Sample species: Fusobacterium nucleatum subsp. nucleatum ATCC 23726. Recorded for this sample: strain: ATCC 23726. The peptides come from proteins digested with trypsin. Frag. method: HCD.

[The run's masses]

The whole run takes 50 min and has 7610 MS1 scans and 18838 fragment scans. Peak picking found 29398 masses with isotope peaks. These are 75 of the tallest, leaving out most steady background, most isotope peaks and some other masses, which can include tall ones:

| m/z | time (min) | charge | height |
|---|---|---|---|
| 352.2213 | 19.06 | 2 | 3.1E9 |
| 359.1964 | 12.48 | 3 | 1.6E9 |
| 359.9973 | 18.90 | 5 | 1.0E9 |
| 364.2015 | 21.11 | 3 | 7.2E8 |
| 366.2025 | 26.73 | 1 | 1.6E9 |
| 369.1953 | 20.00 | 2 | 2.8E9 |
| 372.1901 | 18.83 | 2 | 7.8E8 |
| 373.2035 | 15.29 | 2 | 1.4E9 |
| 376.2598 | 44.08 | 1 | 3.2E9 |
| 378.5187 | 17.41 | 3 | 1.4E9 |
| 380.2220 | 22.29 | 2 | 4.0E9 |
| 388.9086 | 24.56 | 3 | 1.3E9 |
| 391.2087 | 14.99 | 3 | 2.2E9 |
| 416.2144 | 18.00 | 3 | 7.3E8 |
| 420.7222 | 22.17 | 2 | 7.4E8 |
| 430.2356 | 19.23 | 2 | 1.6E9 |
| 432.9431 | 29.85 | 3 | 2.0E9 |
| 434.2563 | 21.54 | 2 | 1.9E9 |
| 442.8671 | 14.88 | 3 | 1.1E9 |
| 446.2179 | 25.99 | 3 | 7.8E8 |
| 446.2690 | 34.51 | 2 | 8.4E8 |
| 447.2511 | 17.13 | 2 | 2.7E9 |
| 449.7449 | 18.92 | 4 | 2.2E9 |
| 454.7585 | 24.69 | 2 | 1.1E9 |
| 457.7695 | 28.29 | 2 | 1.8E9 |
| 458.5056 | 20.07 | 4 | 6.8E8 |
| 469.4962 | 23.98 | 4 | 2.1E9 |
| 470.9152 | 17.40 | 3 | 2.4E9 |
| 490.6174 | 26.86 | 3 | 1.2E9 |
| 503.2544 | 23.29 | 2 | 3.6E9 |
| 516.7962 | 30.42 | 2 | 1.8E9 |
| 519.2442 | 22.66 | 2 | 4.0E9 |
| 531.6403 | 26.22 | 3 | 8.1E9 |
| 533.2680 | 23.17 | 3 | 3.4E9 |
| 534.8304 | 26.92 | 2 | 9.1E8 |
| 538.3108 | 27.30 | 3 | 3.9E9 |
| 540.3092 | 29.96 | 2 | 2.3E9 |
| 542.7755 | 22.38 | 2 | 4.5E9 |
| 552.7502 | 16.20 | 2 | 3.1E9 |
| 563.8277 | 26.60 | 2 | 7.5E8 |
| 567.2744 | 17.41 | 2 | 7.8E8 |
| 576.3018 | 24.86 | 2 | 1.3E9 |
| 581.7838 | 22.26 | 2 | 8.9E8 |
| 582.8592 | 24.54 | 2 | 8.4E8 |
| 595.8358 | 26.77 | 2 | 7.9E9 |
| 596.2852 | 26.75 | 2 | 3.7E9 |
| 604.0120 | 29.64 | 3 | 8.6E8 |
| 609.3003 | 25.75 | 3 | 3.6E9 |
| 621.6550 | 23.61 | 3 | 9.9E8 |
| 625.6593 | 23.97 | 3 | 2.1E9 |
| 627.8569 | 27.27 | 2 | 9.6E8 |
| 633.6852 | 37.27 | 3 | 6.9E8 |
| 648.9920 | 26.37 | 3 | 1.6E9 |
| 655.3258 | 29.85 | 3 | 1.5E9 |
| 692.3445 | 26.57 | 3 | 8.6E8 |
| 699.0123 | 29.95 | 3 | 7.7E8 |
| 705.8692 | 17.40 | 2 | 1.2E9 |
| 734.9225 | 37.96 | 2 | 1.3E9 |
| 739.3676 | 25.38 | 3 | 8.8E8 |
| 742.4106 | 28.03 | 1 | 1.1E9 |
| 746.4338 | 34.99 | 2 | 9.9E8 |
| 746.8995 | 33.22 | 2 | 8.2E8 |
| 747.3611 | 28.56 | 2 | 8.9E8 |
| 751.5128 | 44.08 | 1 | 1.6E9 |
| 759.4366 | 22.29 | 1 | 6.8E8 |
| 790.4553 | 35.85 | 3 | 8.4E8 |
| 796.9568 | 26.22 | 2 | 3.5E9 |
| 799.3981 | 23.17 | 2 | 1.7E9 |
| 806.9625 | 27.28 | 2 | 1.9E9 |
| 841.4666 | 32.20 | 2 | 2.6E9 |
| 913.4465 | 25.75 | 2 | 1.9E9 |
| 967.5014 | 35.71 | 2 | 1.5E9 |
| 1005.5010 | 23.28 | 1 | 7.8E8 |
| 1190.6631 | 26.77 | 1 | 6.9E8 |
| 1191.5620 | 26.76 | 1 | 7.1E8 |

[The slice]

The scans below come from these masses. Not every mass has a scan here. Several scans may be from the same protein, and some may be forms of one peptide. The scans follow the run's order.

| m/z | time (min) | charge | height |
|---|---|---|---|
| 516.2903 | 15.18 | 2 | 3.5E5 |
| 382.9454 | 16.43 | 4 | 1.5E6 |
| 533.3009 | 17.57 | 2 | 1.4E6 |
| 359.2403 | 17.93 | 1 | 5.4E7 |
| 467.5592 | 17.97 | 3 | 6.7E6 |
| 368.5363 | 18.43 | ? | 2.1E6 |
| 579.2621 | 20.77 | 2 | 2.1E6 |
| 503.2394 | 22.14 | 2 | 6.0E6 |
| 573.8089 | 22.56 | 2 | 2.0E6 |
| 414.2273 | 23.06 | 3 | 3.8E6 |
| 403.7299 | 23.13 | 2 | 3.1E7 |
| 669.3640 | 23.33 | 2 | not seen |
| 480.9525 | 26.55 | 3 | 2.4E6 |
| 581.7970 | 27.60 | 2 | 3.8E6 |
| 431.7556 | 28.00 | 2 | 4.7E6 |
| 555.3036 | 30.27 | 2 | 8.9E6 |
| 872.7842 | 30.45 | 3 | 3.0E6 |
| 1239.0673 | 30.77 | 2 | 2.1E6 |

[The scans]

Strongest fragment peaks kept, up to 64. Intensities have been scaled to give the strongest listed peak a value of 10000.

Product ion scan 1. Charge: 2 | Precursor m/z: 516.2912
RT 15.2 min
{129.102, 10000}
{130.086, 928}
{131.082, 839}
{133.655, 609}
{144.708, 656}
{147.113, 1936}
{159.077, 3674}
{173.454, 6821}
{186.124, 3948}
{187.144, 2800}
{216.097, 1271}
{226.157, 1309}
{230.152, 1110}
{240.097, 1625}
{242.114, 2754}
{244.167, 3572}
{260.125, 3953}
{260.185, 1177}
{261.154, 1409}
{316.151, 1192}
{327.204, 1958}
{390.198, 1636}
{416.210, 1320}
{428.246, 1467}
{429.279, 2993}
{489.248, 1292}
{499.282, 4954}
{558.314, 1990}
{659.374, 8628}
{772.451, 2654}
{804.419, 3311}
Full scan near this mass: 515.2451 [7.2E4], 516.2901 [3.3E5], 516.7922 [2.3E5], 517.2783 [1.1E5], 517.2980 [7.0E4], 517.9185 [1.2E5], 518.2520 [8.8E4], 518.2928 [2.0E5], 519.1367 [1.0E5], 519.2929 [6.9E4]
Ranking:
#1 TGTITEGKPK - 0.99
From: Heavy metal translocating P-type ATPase (HMPREF0397_1123, D5RD38)
Ion assignments: 147.113 is y1, 244.167 is y2, 429.279 is y4, 558.314 is y5, 659.374 is y6, 772.451 is y7, 159.077 is b2, 260.125 is b3, 129.102 is y1-H2O, 130.086 is y1-NH3, 226.157 is y2-H2O, 428.246 is y8-H2O++, 242.114 is b3-H2O, 131.082 is a2, 186.124 is int(GK)

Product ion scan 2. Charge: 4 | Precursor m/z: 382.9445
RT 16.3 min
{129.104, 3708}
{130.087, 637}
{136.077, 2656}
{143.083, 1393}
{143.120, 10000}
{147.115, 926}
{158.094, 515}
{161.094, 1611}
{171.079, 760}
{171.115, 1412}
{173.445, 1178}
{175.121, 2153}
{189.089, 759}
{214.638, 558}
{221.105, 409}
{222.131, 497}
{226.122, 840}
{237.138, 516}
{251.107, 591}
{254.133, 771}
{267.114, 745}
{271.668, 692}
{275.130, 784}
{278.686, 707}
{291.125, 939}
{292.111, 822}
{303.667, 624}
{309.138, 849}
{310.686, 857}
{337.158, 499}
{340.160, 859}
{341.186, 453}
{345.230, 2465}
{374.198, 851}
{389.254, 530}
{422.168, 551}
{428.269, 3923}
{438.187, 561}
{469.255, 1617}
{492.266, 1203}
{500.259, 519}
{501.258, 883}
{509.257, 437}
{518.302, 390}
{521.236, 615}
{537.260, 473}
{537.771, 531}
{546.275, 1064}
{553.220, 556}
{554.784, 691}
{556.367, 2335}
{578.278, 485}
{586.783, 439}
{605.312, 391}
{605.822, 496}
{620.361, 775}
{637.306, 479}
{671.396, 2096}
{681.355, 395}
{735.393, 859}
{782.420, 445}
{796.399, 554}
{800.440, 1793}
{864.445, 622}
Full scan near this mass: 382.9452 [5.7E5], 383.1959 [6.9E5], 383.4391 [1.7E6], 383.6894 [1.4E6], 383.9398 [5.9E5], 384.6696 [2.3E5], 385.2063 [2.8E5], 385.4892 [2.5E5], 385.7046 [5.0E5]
Ranking:
#1 VHHM[Oxidation]IVDYENKK - 0.90
From: ROK family protein (xylR, D5RDU4)
Ion assignments: 147.115 is y1, 389.254 is y3, 518.302 is y4, 681.355 is y5, 341.186 is y5++, 796.399 is y6, 237.138 is b2, 374.198 is b3, 521.236 is b4, 129.104 is y1-H2O, 130.087 is y1-NH3, 136.077 is immonium Y
Further peaks fit a co-eluting peptide: GLSTGNHEDKM[Oxidation]GIR/4 at m/z 383.44, with 171.115 is b2, 175.121 is y1, 345.230 is y3, 492.266 is y4, 620.361 is y5, 735.393 is y6

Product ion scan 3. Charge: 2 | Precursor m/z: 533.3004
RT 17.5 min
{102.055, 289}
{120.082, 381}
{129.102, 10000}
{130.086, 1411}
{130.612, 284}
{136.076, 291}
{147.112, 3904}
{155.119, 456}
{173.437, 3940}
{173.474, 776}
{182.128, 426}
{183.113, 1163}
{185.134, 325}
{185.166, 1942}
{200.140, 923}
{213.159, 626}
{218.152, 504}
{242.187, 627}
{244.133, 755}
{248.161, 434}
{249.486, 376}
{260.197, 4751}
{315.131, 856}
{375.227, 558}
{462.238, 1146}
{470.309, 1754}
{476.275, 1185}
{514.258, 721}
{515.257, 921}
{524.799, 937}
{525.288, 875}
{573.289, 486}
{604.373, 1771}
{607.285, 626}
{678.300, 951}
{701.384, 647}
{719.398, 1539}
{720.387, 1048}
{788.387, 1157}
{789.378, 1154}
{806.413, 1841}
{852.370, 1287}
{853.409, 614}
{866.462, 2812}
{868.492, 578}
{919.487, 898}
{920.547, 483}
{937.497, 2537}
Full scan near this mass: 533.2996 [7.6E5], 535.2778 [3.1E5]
Ranking:
#1 KAYEKGEIK - 0.75
#2 something else - 0.25
From: a variant or close relative of Pyridoxal-phosphate dependent protein (srpG2, D5RAF5), if the peptide is right
Ion assignments: 147.112 is y1, 260.197 is y2, 866.462 is y7, 937.497 is y8, 200.140 is b2, 806.413 is b7, 919.487 is b8, 129.102 is y1-H2O, 130.086 is y1-NH3, 242.187 is y2-H2O, 182.128 is b2-H2O, 183.113 is b2-NH3, 788.387 is b7-H2O, 789.378 is b7-NH3, 102.055 is immonium E, 136.076 is immonium Y

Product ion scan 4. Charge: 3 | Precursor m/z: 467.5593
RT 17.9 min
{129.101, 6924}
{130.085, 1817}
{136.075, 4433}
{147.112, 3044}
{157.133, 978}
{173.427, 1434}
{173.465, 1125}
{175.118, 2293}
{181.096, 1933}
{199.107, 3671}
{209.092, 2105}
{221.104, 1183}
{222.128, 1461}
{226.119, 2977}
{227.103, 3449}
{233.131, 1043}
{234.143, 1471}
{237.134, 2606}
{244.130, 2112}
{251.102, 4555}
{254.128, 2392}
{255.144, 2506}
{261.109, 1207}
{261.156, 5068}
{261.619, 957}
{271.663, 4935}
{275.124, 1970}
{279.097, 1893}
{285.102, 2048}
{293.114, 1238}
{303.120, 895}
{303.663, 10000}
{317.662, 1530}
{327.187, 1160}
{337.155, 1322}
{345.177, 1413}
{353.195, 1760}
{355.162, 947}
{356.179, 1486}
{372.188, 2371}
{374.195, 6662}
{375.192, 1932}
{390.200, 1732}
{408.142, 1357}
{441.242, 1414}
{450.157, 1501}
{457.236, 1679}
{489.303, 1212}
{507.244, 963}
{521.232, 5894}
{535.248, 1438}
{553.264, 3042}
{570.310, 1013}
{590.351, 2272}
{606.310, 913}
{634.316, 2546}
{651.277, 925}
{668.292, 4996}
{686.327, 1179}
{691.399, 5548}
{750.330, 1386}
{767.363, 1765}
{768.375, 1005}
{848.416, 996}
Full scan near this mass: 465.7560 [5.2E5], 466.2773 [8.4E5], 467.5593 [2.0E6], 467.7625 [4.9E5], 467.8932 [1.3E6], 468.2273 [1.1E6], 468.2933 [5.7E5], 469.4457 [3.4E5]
Against scan 2, this peptide measures about 128.09 Da lighter. Recurring here: scan 2's b2, b3, b4 and y1. Moved by the same mass: that scan's y3 to 261.156 (y2 here), y4 to 390.200 (y3 here), y5 to 553.264 (y4 here), y6 to 668.292 (y5 here).
Ranking:
#1 VHHM[Oxidation]IVDYENK - 0.99
From: ROK family protein (xylR, D5RDU4)
Ion assignments: 147.112 is y1, 261.156 is y2, 390.200 is y3, 553.264 is y4, 668.292 is y5, 767.363 is y6, 237.134 is b2, 374.195 is b3, 521.232 is b4, 634.316 is b5, 317.662 is b5++, 848.416 is b7, 129.101 is y1-H2O, 130.085 is y1-NH3, 244.130 is y2-NH3, 372.188 is y3-H2O, 535.248 is y4-H2O, 750.330 is y6-NH3, 356.179 is b3-H2O, 457.236 is b4-CH4SO, 408.142 is int(DYE), 136.075 is immonium Y

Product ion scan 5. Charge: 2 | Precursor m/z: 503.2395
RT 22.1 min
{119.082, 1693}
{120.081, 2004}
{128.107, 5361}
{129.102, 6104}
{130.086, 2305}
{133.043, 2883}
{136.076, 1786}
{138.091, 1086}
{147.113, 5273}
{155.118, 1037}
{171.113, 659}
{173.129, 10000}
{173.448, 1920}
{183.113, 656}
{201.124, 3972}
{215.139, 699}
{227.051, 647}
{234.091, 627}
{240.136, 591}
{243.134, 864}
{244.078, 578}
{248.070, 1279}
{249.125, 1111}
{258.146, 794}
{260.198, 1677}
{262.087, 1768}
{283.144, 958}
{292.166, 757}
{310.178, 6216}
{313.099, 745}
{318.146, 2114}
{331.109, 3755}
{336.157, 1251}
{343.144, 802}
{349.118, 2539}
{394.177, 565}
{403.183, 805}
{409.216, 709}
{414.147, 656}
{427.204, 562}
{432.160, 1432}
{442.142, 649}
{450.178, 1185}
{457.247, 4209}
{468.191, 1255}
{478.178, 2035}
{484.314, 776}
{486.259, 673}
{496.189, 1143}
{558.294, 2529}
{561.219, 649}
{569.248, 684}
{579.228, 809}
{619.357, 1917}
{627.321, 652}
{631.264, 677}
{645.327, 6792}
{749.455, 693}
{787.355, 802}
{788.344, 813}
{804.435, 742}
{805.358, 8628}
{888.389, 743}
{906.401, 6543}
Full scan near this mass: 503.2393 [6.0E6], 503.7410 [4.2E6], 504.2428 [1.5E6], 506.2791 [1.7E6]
Ranking:
#1 VTC[Carbamidomethyl]STFYK - 0.99
From: ROK family protein (xylR, D5RDU4)
Ion assignments: 147.113 is y1, 310.178 is y2, 457.247 is y3, 558.294 is y4, 645.327 is y5, 805.358 is y6, 403.183 is y6++, 906.401 is y7, 201.124 is b2, 129.102 is y1-H2O, 130.086 is y1-NH3, 292.166 is y2-H2O, 627.321 is y5-H2O, 787.355 is y6-H2O, 394.177 is y6-H2O++, 888.389 is y7-H2O, 183.113 is b2-H2O, 343.144 is b3-H2O, 173.129 is a2, 234.091 is int(TC[Carbamidomethyl]-CO), 244.078 is int(TC[Carbamidomethyl]-H2O), 248.070 is int(C[Carbamidomethyl]S), 249.125 is int(TF), 262.087 is int(TC[Carbamidomethyl]), 318.146 is int(STF-H2O), 331.109 is int(TC[Carbamidomethyl]S-H2O), 336.157 is int(STF), 349.118 is int(TC[Carbamidomethyl]S), 496.189 is int(C[Carbamidomethyl]STF), 120.081 is immonium F, 133.043 is immonium C(cam), 136.076 is immonium Y

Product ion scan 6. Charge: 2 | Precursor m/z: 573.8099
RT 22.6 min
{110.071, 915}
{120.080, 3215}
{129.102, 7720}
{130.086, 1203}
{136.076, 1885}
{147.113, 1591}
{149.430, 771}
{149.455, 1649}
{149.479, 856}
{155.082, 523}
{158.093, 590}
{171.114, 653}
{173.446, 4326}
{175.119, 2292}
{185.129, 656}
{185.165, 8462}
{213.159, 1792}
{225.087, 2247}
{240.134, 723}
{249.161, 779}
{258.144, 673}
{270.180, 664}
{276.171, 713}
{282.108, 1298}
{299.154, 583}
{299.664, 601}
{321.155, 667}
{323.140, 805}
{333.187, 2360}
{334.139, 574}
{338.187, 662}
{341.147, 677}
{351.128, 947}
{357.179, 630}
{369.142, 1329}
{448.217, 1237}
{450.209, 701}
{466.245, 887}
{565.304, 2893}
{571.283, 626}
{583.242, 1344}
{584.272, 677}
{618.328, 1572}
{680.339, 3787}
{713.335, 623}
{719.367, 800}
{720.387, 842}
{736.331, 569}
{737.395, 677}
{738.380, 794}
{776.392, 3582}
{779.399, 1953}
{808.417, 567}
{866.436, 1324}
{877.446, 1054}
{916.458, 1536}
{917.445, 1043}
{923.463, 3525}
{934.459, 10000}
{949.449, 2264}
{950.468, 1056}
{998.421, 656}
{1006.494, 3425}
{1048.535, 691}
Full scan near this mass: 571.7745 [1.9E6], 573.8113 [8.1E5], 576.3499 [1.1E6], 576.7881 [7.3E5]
Ranking:
#1 VIGTGTGLDSAR - 0.99
From: L-lactate dehydrogenase (ldh, Q8RED8)
Ion assignments: 175.119 is y1, 333.187 is y3, 448.217 is y4, 618.328 is y6, 719.367 is y7, 776.392 is y8, 877.446 is y9, 934.459 is y10, 213.159 is b2, 270.180 is b3, 158.093 is y1-NH3, 916.458 is y10-H2O, 917.445 is y10-NH3, 185.165 is a2, 565.304 is precursor-NH3++

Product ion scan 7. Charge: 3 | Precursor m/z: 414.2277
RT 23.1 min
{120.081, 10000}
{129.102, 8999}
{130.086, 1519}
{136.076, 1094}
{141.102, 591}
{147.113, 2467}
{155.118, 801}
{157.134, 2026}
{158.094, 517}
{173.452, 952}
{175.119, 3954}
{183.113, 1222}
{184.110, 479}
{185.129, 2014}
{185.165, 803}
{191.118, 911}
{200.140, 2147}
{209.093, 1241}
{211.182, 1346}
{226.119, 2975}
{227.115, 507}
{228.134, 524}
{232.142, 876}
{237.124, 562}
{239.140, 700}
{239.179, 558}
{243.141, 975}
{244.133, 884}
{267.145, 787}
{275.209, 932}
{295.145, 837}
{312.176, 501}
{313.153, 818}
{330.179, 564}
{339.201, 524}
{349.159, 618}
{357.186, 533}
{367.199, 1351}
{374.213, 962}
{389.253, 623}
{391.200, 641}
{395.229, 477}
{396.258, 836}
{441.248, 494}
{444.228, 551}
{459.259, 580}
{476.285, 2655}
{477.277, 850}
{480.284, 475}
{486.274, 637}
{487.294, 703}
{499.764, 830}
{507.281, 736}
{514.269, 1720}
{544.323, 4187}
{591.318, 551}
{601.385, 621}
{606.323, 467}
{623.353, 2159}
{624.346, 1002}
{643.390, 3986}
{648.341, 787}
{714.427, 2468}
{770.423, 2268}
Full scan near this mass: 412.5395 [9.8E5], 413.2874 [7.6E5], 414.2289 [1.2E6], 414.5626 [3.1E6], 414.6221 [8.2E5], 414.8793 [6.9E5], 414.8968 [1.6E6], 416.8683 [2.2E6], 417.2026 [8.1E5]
Ranking:
#1 NLDKFFSNKK - 0.99
From: ROK family protein (xylR, D5RDU4)
Ion assignments: 147.113 is y1, 275.209 is y2, 389.253 is y3, 476.285 is y4, 623.353 is y5, 312.176 is y5++, 770.423 is y6, 507.281 is y8++, 228.134 is b2, 129.102 is y1-H2O, 130.086 is y1-NH3, 459.259 is y4-NH3, 606.323 is y5-NH3, 441.248 is y7-NH3++, 200.140 is a2, 330.179 is int(SNK), 391.200 is int(DKF), 120.081 is immonium F

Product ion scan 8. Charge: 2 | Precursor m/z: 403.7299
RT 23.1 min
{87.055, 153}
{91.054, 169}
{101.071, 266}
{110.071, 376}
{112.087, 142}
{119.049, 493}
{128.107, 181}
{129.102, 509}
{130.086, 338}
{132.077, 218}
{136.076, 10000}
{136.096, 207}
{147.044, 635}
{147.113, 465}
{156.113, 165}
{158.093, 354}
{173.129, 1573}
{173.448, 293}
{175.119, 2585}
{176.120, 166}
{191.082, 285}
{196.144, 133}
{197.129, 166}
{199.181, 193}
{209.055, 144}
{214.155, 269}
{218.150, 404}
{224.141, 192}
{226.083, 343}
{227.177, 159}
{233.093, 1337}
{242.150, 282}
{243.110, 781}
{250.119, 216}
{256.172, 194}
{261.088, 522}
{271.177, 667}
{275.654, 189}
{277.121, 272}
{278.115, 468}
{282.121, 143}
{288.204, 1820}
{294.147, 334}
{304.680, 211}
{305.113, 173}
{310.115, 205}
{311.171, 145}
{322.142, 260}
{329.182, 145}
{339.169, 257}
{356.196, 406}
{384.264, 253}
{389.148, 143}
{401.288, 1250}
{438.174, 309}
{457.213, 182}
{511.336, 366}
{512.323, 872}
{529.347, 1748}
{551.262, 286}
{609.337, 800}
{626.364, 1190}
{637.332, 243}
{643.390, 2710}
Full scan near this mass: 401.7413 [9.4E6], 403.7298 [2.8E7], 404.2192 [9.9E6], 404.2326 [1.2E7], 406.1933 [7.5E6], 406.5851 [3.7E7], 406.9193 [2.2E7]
Ranking: no reliable match

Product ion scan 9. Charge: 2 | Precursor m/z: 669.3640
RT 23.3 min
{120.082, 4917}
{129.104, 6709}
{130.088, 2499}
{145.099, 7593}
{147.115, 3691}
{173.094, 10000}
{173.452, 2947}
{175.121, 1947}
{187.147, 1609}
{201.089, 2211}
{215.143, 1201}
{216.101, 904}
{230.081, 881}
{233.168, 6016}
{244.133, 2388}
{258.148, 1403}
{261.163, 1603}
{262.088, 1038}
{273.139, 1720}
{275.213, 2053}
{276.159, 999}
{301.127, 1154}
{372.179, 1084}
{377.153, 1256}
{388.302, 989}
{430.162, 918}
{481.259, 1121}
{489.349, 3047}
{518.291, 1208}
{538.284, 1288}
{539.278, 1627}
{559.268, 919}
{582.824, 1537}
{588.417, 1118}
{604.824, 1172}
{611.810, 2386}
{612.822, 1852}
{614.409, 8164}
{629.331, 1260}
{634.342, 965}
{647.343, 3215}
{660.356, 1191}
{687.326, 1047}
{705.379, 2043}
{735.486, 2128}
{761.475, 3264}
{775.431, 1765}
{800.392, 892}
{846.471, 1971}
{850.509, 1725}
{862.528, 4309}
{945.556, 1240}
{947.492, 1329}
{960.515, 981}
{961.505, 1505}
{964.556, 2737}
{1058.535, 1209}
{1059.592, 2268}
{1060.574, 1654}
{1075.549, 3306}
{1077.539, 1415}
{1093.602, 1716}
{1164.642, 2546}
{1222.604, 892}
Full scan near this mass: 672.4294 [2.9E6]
Ranking:
#1 TAAENDFVTLKK as its M+1 isotope - 0.90
#2 ITNM[Oxidation]TFPTIKR - 0.05
From: Keratin, type II cytoskeletal 2 epidermal (KRT2, P35908, Homo sapiens) (or a close relative), a common contaminant
Ion assignments (first sequence): 147.115 is y1, 275.213 is y2, 388.302 is y3, 489.349 is y4, 588.417 is y5, 735.486 is y6, 850.509 is y7, 964.556 is y8, 1093.602 is y9, 1164.642 is y10, 582.824 is y10++, 173.094 is b2, 244.133 is b3, 129.104 is y1-H2O, 130.088 is y1-NH3, 145.099 is a2, 660.356 is precursor-NH3++, 377.153 is int(NDF), 430.162 is int(AEND), 120.082 is immonium F

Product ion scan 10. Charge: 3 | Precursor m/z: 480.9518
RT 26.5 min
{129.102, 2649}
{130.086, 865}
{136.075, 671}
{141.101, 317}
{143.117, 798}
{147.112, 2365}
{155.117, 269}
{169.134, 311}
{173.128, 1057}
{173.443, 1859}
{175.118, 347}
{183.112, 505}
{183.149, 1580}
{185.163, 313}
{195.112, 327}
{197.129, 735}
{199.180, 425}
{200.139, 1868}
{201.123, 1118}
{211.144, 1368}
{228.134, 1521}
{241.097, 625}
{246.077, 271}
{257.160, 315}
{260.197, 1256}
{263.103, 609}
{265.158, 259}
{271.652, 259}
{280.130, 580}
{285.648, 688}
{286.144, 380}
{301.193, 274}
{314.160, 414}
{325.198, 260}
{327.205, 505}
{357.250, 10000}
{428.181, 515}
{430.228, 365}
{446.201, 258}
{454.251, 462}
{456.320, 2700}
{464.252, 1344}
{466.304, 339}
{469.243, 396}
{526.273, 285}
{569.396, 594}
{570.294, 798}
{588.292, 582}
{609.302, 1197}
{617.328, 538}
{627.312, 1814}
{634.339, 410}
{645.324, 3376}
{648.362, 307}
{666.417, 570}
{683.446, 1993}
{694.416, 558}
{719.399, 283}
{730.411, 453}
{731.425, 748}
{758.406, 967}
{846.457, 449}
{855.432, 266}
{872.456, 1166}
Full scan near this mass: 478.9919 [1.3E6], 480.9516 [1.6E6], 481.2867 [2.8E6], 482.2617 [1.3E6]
Ranking:
#1 KATEGTGINIVPLK - 0.99
From: Ion-translocating oxidoreductase complex subunit C (rnfC, D5RF80)
Ion assignments: 147.112 is y1, 260.197 is y2, 357.250 is y3, 456.320 is y4, 569.396 is y5, 683.446 is y6, 200.139 is b2, 301.193 is b3, 430.228 is b4, 588.292 is b6, 645.324 is b7, 758.406 is b8, 872.456 is b9, 129.102 is y1-H2O, 130.086 is y1-NH3, 666.417 is y6-NH3, 648.362 is y13-NH3++, 183.112 is b2-NH3, 469.243 is b5-H2O, 570.294 is b6-H2O, 285.648 is b6-H2O++, 286.144 is b6-NH3++, 627.312 is b7-H2O, 314.160 is b7-H2O++, 855.432 is b9-NH3, 617.328 is a7, 730.411 is a8, 169.134 is int(VP-CO), 183.149 is int(PL-CO), 197.129 is int(VP), 211.144 is int(PL), 228.134 is int(IN), 327.205 is int(NIV)

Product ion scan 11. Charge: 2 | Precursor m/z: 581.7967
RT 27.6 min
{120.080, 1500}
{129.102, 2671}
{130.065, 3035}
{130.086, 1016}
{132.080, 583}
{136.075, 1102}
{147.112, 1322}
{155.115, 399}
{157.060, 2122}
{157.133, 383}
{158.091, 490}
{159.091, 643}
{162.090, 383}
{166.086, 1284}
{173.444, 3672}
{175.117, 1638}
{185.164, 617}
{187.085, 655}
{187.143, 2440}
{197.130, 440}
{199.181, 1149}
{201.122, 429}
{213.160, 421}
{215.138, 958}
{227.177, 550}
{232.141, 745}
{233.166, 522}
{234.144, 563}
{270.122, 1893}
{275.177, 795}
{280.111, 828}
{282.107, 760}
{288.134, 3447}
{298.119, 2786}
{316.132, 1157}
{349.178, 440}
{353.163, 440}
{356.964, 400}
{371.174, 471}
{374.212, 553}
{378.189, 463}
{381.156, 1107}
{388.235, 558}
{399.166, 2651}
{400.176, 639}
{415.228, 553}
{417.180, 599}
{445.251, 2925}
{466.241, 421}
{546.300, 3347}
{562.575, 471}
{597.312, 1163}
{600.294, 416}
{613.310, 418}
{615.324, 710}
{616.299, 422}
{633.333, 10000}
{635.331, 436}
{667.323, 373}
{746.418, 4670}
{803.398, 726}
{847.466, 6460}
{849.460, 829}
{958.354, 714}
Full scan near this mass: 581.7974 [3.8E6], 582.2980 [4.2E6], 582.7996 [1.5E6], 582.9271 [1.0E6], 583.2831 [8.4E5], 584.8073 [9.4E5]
Ranking:
#1 EWTLSTGGVGR - 0.99
From: ROK family protein (xylR, D5RDU4)
Ion assignments: 175.117 is y1, 232.141 is y2, 388.235 is y4, 445.251 is y5, 546.300 is y6, 633.333 is y7, 746.418 is y8, 847.466 is y9, 316.132 is b2, 417.180 is b3, 158.091 is y1-NH3, 615.324 is y7-H2O, 616.299 is y7-NH3, 415.228 is y9-H2O++, 298.119 is b2-H2O, 399.166 is b3-H2O, 288.134 is a2, 187.143 is int(TL-CO), 197.130 is int(TL-H2O), 215.138 is int(TL), 159.091 is immonium W

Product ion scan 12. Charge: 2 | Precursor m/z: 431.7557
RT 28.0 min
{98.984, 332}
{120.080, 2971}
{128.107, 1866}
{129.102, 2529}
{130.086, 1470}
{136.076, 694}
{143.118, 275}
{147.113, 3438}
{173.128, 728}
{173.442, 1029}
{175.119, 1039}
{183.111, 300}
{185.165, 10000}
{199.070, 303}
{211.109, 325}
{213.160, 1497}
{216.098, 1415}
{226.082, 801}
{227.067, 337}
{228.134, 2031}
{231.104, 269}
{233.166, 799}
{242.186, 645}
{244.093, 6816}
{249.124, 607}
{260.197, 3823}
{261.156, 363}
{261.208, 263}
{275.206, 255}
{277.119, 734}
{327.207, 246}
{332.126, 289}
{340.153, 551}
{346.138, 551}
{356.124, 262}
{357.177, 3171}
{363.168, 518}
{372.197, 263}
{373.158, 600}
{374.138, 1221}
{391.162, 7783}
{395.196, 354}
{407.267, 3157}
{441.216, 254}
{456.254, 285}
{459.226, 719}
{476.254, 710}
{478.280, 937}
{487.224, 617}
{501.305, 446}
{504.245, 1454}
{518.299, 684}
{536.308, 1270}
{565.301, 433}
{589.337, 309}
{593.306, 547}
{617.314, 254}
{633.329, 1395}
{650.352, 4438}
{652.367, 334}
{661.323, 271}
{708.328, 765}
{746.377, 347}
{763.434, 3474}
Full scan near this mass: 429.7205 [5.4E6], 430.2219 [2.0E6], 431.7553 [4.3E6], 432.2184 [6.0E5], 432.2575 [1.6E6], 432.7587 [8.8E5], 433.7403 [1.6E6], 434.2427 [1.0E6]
Ranking:
#1 VLNEFLK - 0.99
From: ROK family protein (xylR, D5RDU4)
Ion assignments: 147.113 is y1, 260.197 is y2, 407.267 is y3, 536.308 is y4, 650.352 is y5, 763.434 is y6, 213.160 is b2, 327.207 is b3, 129.102 is y1-H2O, 130.086 is y1-NH3, 242.186 is y2-H2O, 518.299 is y4-H2O, 633.329 is y5-NH3, 185.165 is a2, 216.098 is int(NE-CO), 226.082 is int(NE-H2O), 228.134 is int(LN), 244.093 is int(NE), 249.124 is int(EF-CO), 277.119 is int(EF), 357.177 is int(LNE), 391.162 is int(NEF), 504.245 is int(LNEF), 120.080 is immonium F

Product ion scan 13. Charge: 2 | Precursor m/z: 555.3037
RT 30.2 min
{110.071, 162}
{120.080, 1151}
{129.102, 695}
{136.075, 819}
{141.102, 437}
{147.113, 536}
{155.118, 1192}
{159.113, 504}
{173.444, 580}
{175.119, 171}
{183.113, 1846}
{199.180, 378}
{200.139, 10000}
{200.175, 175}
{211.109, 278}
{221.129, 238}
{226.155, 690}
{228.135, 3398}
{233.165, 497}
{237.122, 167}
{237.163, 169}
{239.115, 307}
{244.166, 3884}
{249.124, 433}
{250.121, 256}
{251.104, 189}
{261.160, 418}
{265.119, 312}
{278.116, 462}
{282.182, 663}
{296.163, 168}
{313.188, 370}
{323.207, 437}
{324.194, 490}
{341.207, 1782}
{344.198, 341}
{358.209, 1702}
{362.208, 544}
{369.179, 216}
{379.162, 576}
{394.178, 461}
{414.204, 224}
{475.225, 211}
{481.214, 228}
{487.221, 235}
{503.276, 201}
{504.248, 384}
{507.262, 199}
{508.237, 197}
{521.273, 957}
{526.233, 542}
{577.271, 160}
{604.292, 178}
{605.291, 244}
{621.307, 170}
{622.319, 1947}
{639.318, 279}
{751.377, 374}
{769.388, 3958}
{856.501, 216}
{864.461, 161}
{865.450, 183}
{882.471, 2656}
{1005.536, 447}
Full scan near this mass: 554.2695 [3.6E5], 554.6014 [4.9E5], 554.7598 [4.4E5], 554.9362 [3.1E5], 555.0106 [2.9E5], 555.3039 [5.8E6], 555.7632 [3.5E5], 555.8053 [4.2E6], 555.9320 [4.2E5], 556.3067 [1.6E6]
Ranking:
#1 NLLFTYNPK - 0.99
From: ROK family protein (xylR, D5RDU4)
Ion assignments: 147.113 is y1, 244.166 is y2, 358.209 is y3, 521.273 is y4, 622.319 is y5, 769.388 is y6, 882.471 is y7, 228.135 is b2, 129.102 is y1-H2O, 226.155 is y2-H2O, 504.248 is y4-NH3, 605.291 is y5-NH3, 751.377 is y6-H2O, 864.461 is y7-H2O, 865.450 is y7-NH3, 211.109 is b2-NH3, 323.207 is b3-H2O, 324.194 is b3-NH3, 200.139 is a2, 221.129 is int(FT-CO), 233.165 is int(LF-CO), 237.122 is int(TY-CO), 249.124 is int(FT), 261.160 is int(LF), 265.119 is int(TY), 278.116 is int(YN), 344.198 is int(LFT-H2O), 362.208 is int(LFT), 379.162 is int(TYN), 526.233 is int(FTYN), 120.080 is immonium F, 136.075 is immonium Y

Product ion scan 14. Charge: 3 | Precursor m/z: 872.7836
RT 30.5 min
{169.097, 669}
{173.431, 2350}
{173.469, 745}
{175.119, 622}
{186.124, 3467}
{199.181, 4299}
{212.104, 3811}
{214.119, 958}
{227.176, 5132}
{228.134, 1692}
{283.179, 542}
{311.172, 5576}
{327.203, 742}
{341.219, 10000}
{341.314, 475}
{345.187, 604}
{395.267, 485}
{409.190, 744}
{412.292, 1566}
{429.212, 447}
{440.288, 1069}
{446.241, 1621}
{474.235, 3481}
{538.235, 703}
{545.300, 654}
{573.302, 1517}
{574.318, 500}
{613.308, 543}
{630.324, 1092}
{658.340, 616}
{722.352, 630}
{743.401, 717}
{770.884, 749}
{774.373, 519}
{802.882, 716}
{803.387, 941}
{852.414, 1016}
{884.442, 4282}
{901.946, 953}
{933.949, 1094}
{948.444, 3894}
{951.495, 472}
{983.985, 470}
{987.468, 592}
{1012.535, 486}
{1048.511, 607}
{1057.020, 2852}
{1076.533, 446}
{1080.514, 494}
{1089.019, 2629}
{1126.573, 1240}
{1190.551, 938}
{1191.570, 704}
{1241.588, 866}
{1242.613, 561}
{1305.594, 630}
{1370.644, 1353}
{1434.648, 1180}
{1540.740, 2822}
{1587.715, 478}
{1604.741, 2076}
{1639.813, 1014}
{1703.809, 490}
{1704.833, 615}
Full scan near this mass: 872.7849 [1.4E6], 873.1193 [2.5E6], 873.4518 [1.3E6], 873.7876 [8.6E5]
Ranking:
#1 ILNVPNVYVGIEDNKPEAIESM[Oxidation]R - 0.99
From: Ion-translocating oxidoreductase complex subunit C (rnfC, D5RF80)
Ion assignments: 175.119 is y1, 409.190 is y3, 538.235 is y4, 722.352 is y6, 948.444 is y8, 1076.533 is y9, 1305.594 is y11, 1434.648 is y12, 774.373 is y13++, 1604.741 is y14, 802.882 is y14++, 1703.809 is y15, 852.414 is y15++, 933.949 is y16++, 1089.019 is y19++, 227.176 is b2, 341.219 is b3, 440.288 is b4, 345.187 is y3-CH4SO, 884.442 is y8-CH4SO, 1012.535 is y9-CH4SO, 1587.715 is y14-NH3, 770.884 is y14-CH4SO++, 901.946 is y16-CH4SO++, 1080.514 is y19-NH3++, 199.181 is a2, 412.292 is a4, 186.124 is int(NV-CO), 212.104 is int(PN), 214.119 is int(NV), 228.134 is int(LN), 311.172 is int(NVP), 327.203 is int(LNV), 474.235 is int(PNVY), 573.302 is int(PNVYV), 630.324 is int(PNVYVG), 803.387 is y14++ 13C

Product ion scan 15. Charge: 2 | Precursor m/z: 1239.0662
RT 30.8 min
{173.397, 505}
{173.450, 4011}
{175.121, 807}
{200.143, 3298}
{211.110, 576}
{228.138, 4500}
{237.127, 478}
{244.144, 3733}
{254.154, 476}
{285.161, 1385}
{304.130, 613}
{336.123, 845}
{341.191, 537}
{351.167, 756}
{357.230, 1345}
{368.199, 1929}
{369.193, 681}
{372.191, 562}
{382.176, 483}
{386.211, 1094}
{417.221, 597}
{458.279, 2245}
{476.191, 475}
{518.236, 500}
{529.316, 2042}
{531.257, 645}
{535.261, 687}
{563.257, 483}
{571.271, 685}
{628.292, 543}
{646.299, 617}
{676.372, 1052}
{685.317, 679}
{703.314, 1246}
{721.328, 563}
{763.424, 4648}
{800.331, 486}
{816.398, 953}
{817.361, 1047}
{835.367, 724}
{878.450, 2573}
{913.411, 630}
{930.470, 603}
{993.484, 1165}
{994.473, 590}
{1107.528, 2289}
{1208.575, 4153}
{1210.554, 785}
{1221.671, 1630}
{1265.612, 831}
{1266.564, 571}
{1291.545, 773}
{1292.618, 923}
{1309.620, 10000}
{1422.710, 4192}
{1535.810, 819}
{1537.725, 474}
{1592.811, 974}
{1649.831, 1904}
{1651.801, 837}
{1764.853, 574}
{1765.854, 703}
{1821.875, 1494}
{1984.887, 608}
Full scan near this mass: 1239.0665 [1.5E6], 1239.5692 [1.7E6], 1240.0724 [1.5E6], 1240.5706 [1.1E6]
Ranking: no reliable match

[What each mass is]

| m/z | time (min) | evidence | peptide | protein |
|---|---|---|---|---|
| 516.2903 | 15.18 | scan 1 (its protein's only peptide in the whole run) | TGTITEGKPK | Heavy metal translocating P-type ATPase (D5RD38) (rests on one peptide) |
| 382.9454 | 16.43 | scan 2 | VHHM[Oxidation]IVDYENKK | xylR |
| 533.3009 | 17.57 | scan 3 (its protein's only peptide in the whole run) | KAYEKGEIK (uncertain) | a variant or close relative of srpG2, if the peptide is right (rests on one peptide) |
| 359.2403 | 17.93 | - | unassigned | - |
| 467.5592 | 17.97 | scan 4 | VHHM[Oxidation]IVDYENK | xylR |
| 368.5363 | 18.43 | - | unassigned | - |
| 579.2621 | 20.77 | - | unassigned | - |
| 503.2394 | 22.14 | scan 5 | VTC[Carbamidomethyl]STFYK | xylR |
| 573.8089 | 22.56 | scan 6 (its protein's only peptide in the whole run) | VIGTGTGLDSAR | ldh (rests on one peptide) |
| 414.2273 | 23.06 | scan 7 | NLDKFFSNKK | xylR |
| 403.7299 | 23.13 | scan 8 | unassigned | - |
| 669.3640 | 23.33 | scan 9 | TAAENDFVTLKK as its M+1 isotope | KRT2 of Homo sapiens (or a close relative), a contaminant |
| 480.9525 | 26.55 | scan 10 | KATEGTGINIVPLK | rnfC |
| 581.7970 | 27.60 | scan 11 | EWTLSTGGVGR | xylR |
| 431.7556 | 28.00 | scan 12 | VLNEFLK | xylR |
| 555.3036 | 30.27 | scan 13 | NLLFTYNPK | xylR |
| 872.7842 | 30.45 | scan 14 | ILNVPNVYVGIEDNKPEAIESM[Oxidation]R | rnfC |
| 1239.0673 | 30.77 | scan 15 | unassigned | - |

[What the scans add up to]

- Scans 2, 4, 5, 7, 11, 12 and 13: 7 peptides of ROK family protein (xylR, D5RDU4). These scans cover residues 88-94, 100-110, 257-264, 279-290, 314-323 and 347-355 of its 416 residues.
- Scans 10 and 14: 2 peptides of Ion-translocating oxidoreductase complex subunit C (rnfC, D5RF80). These scans cover residues 198-234 of its 441 residues.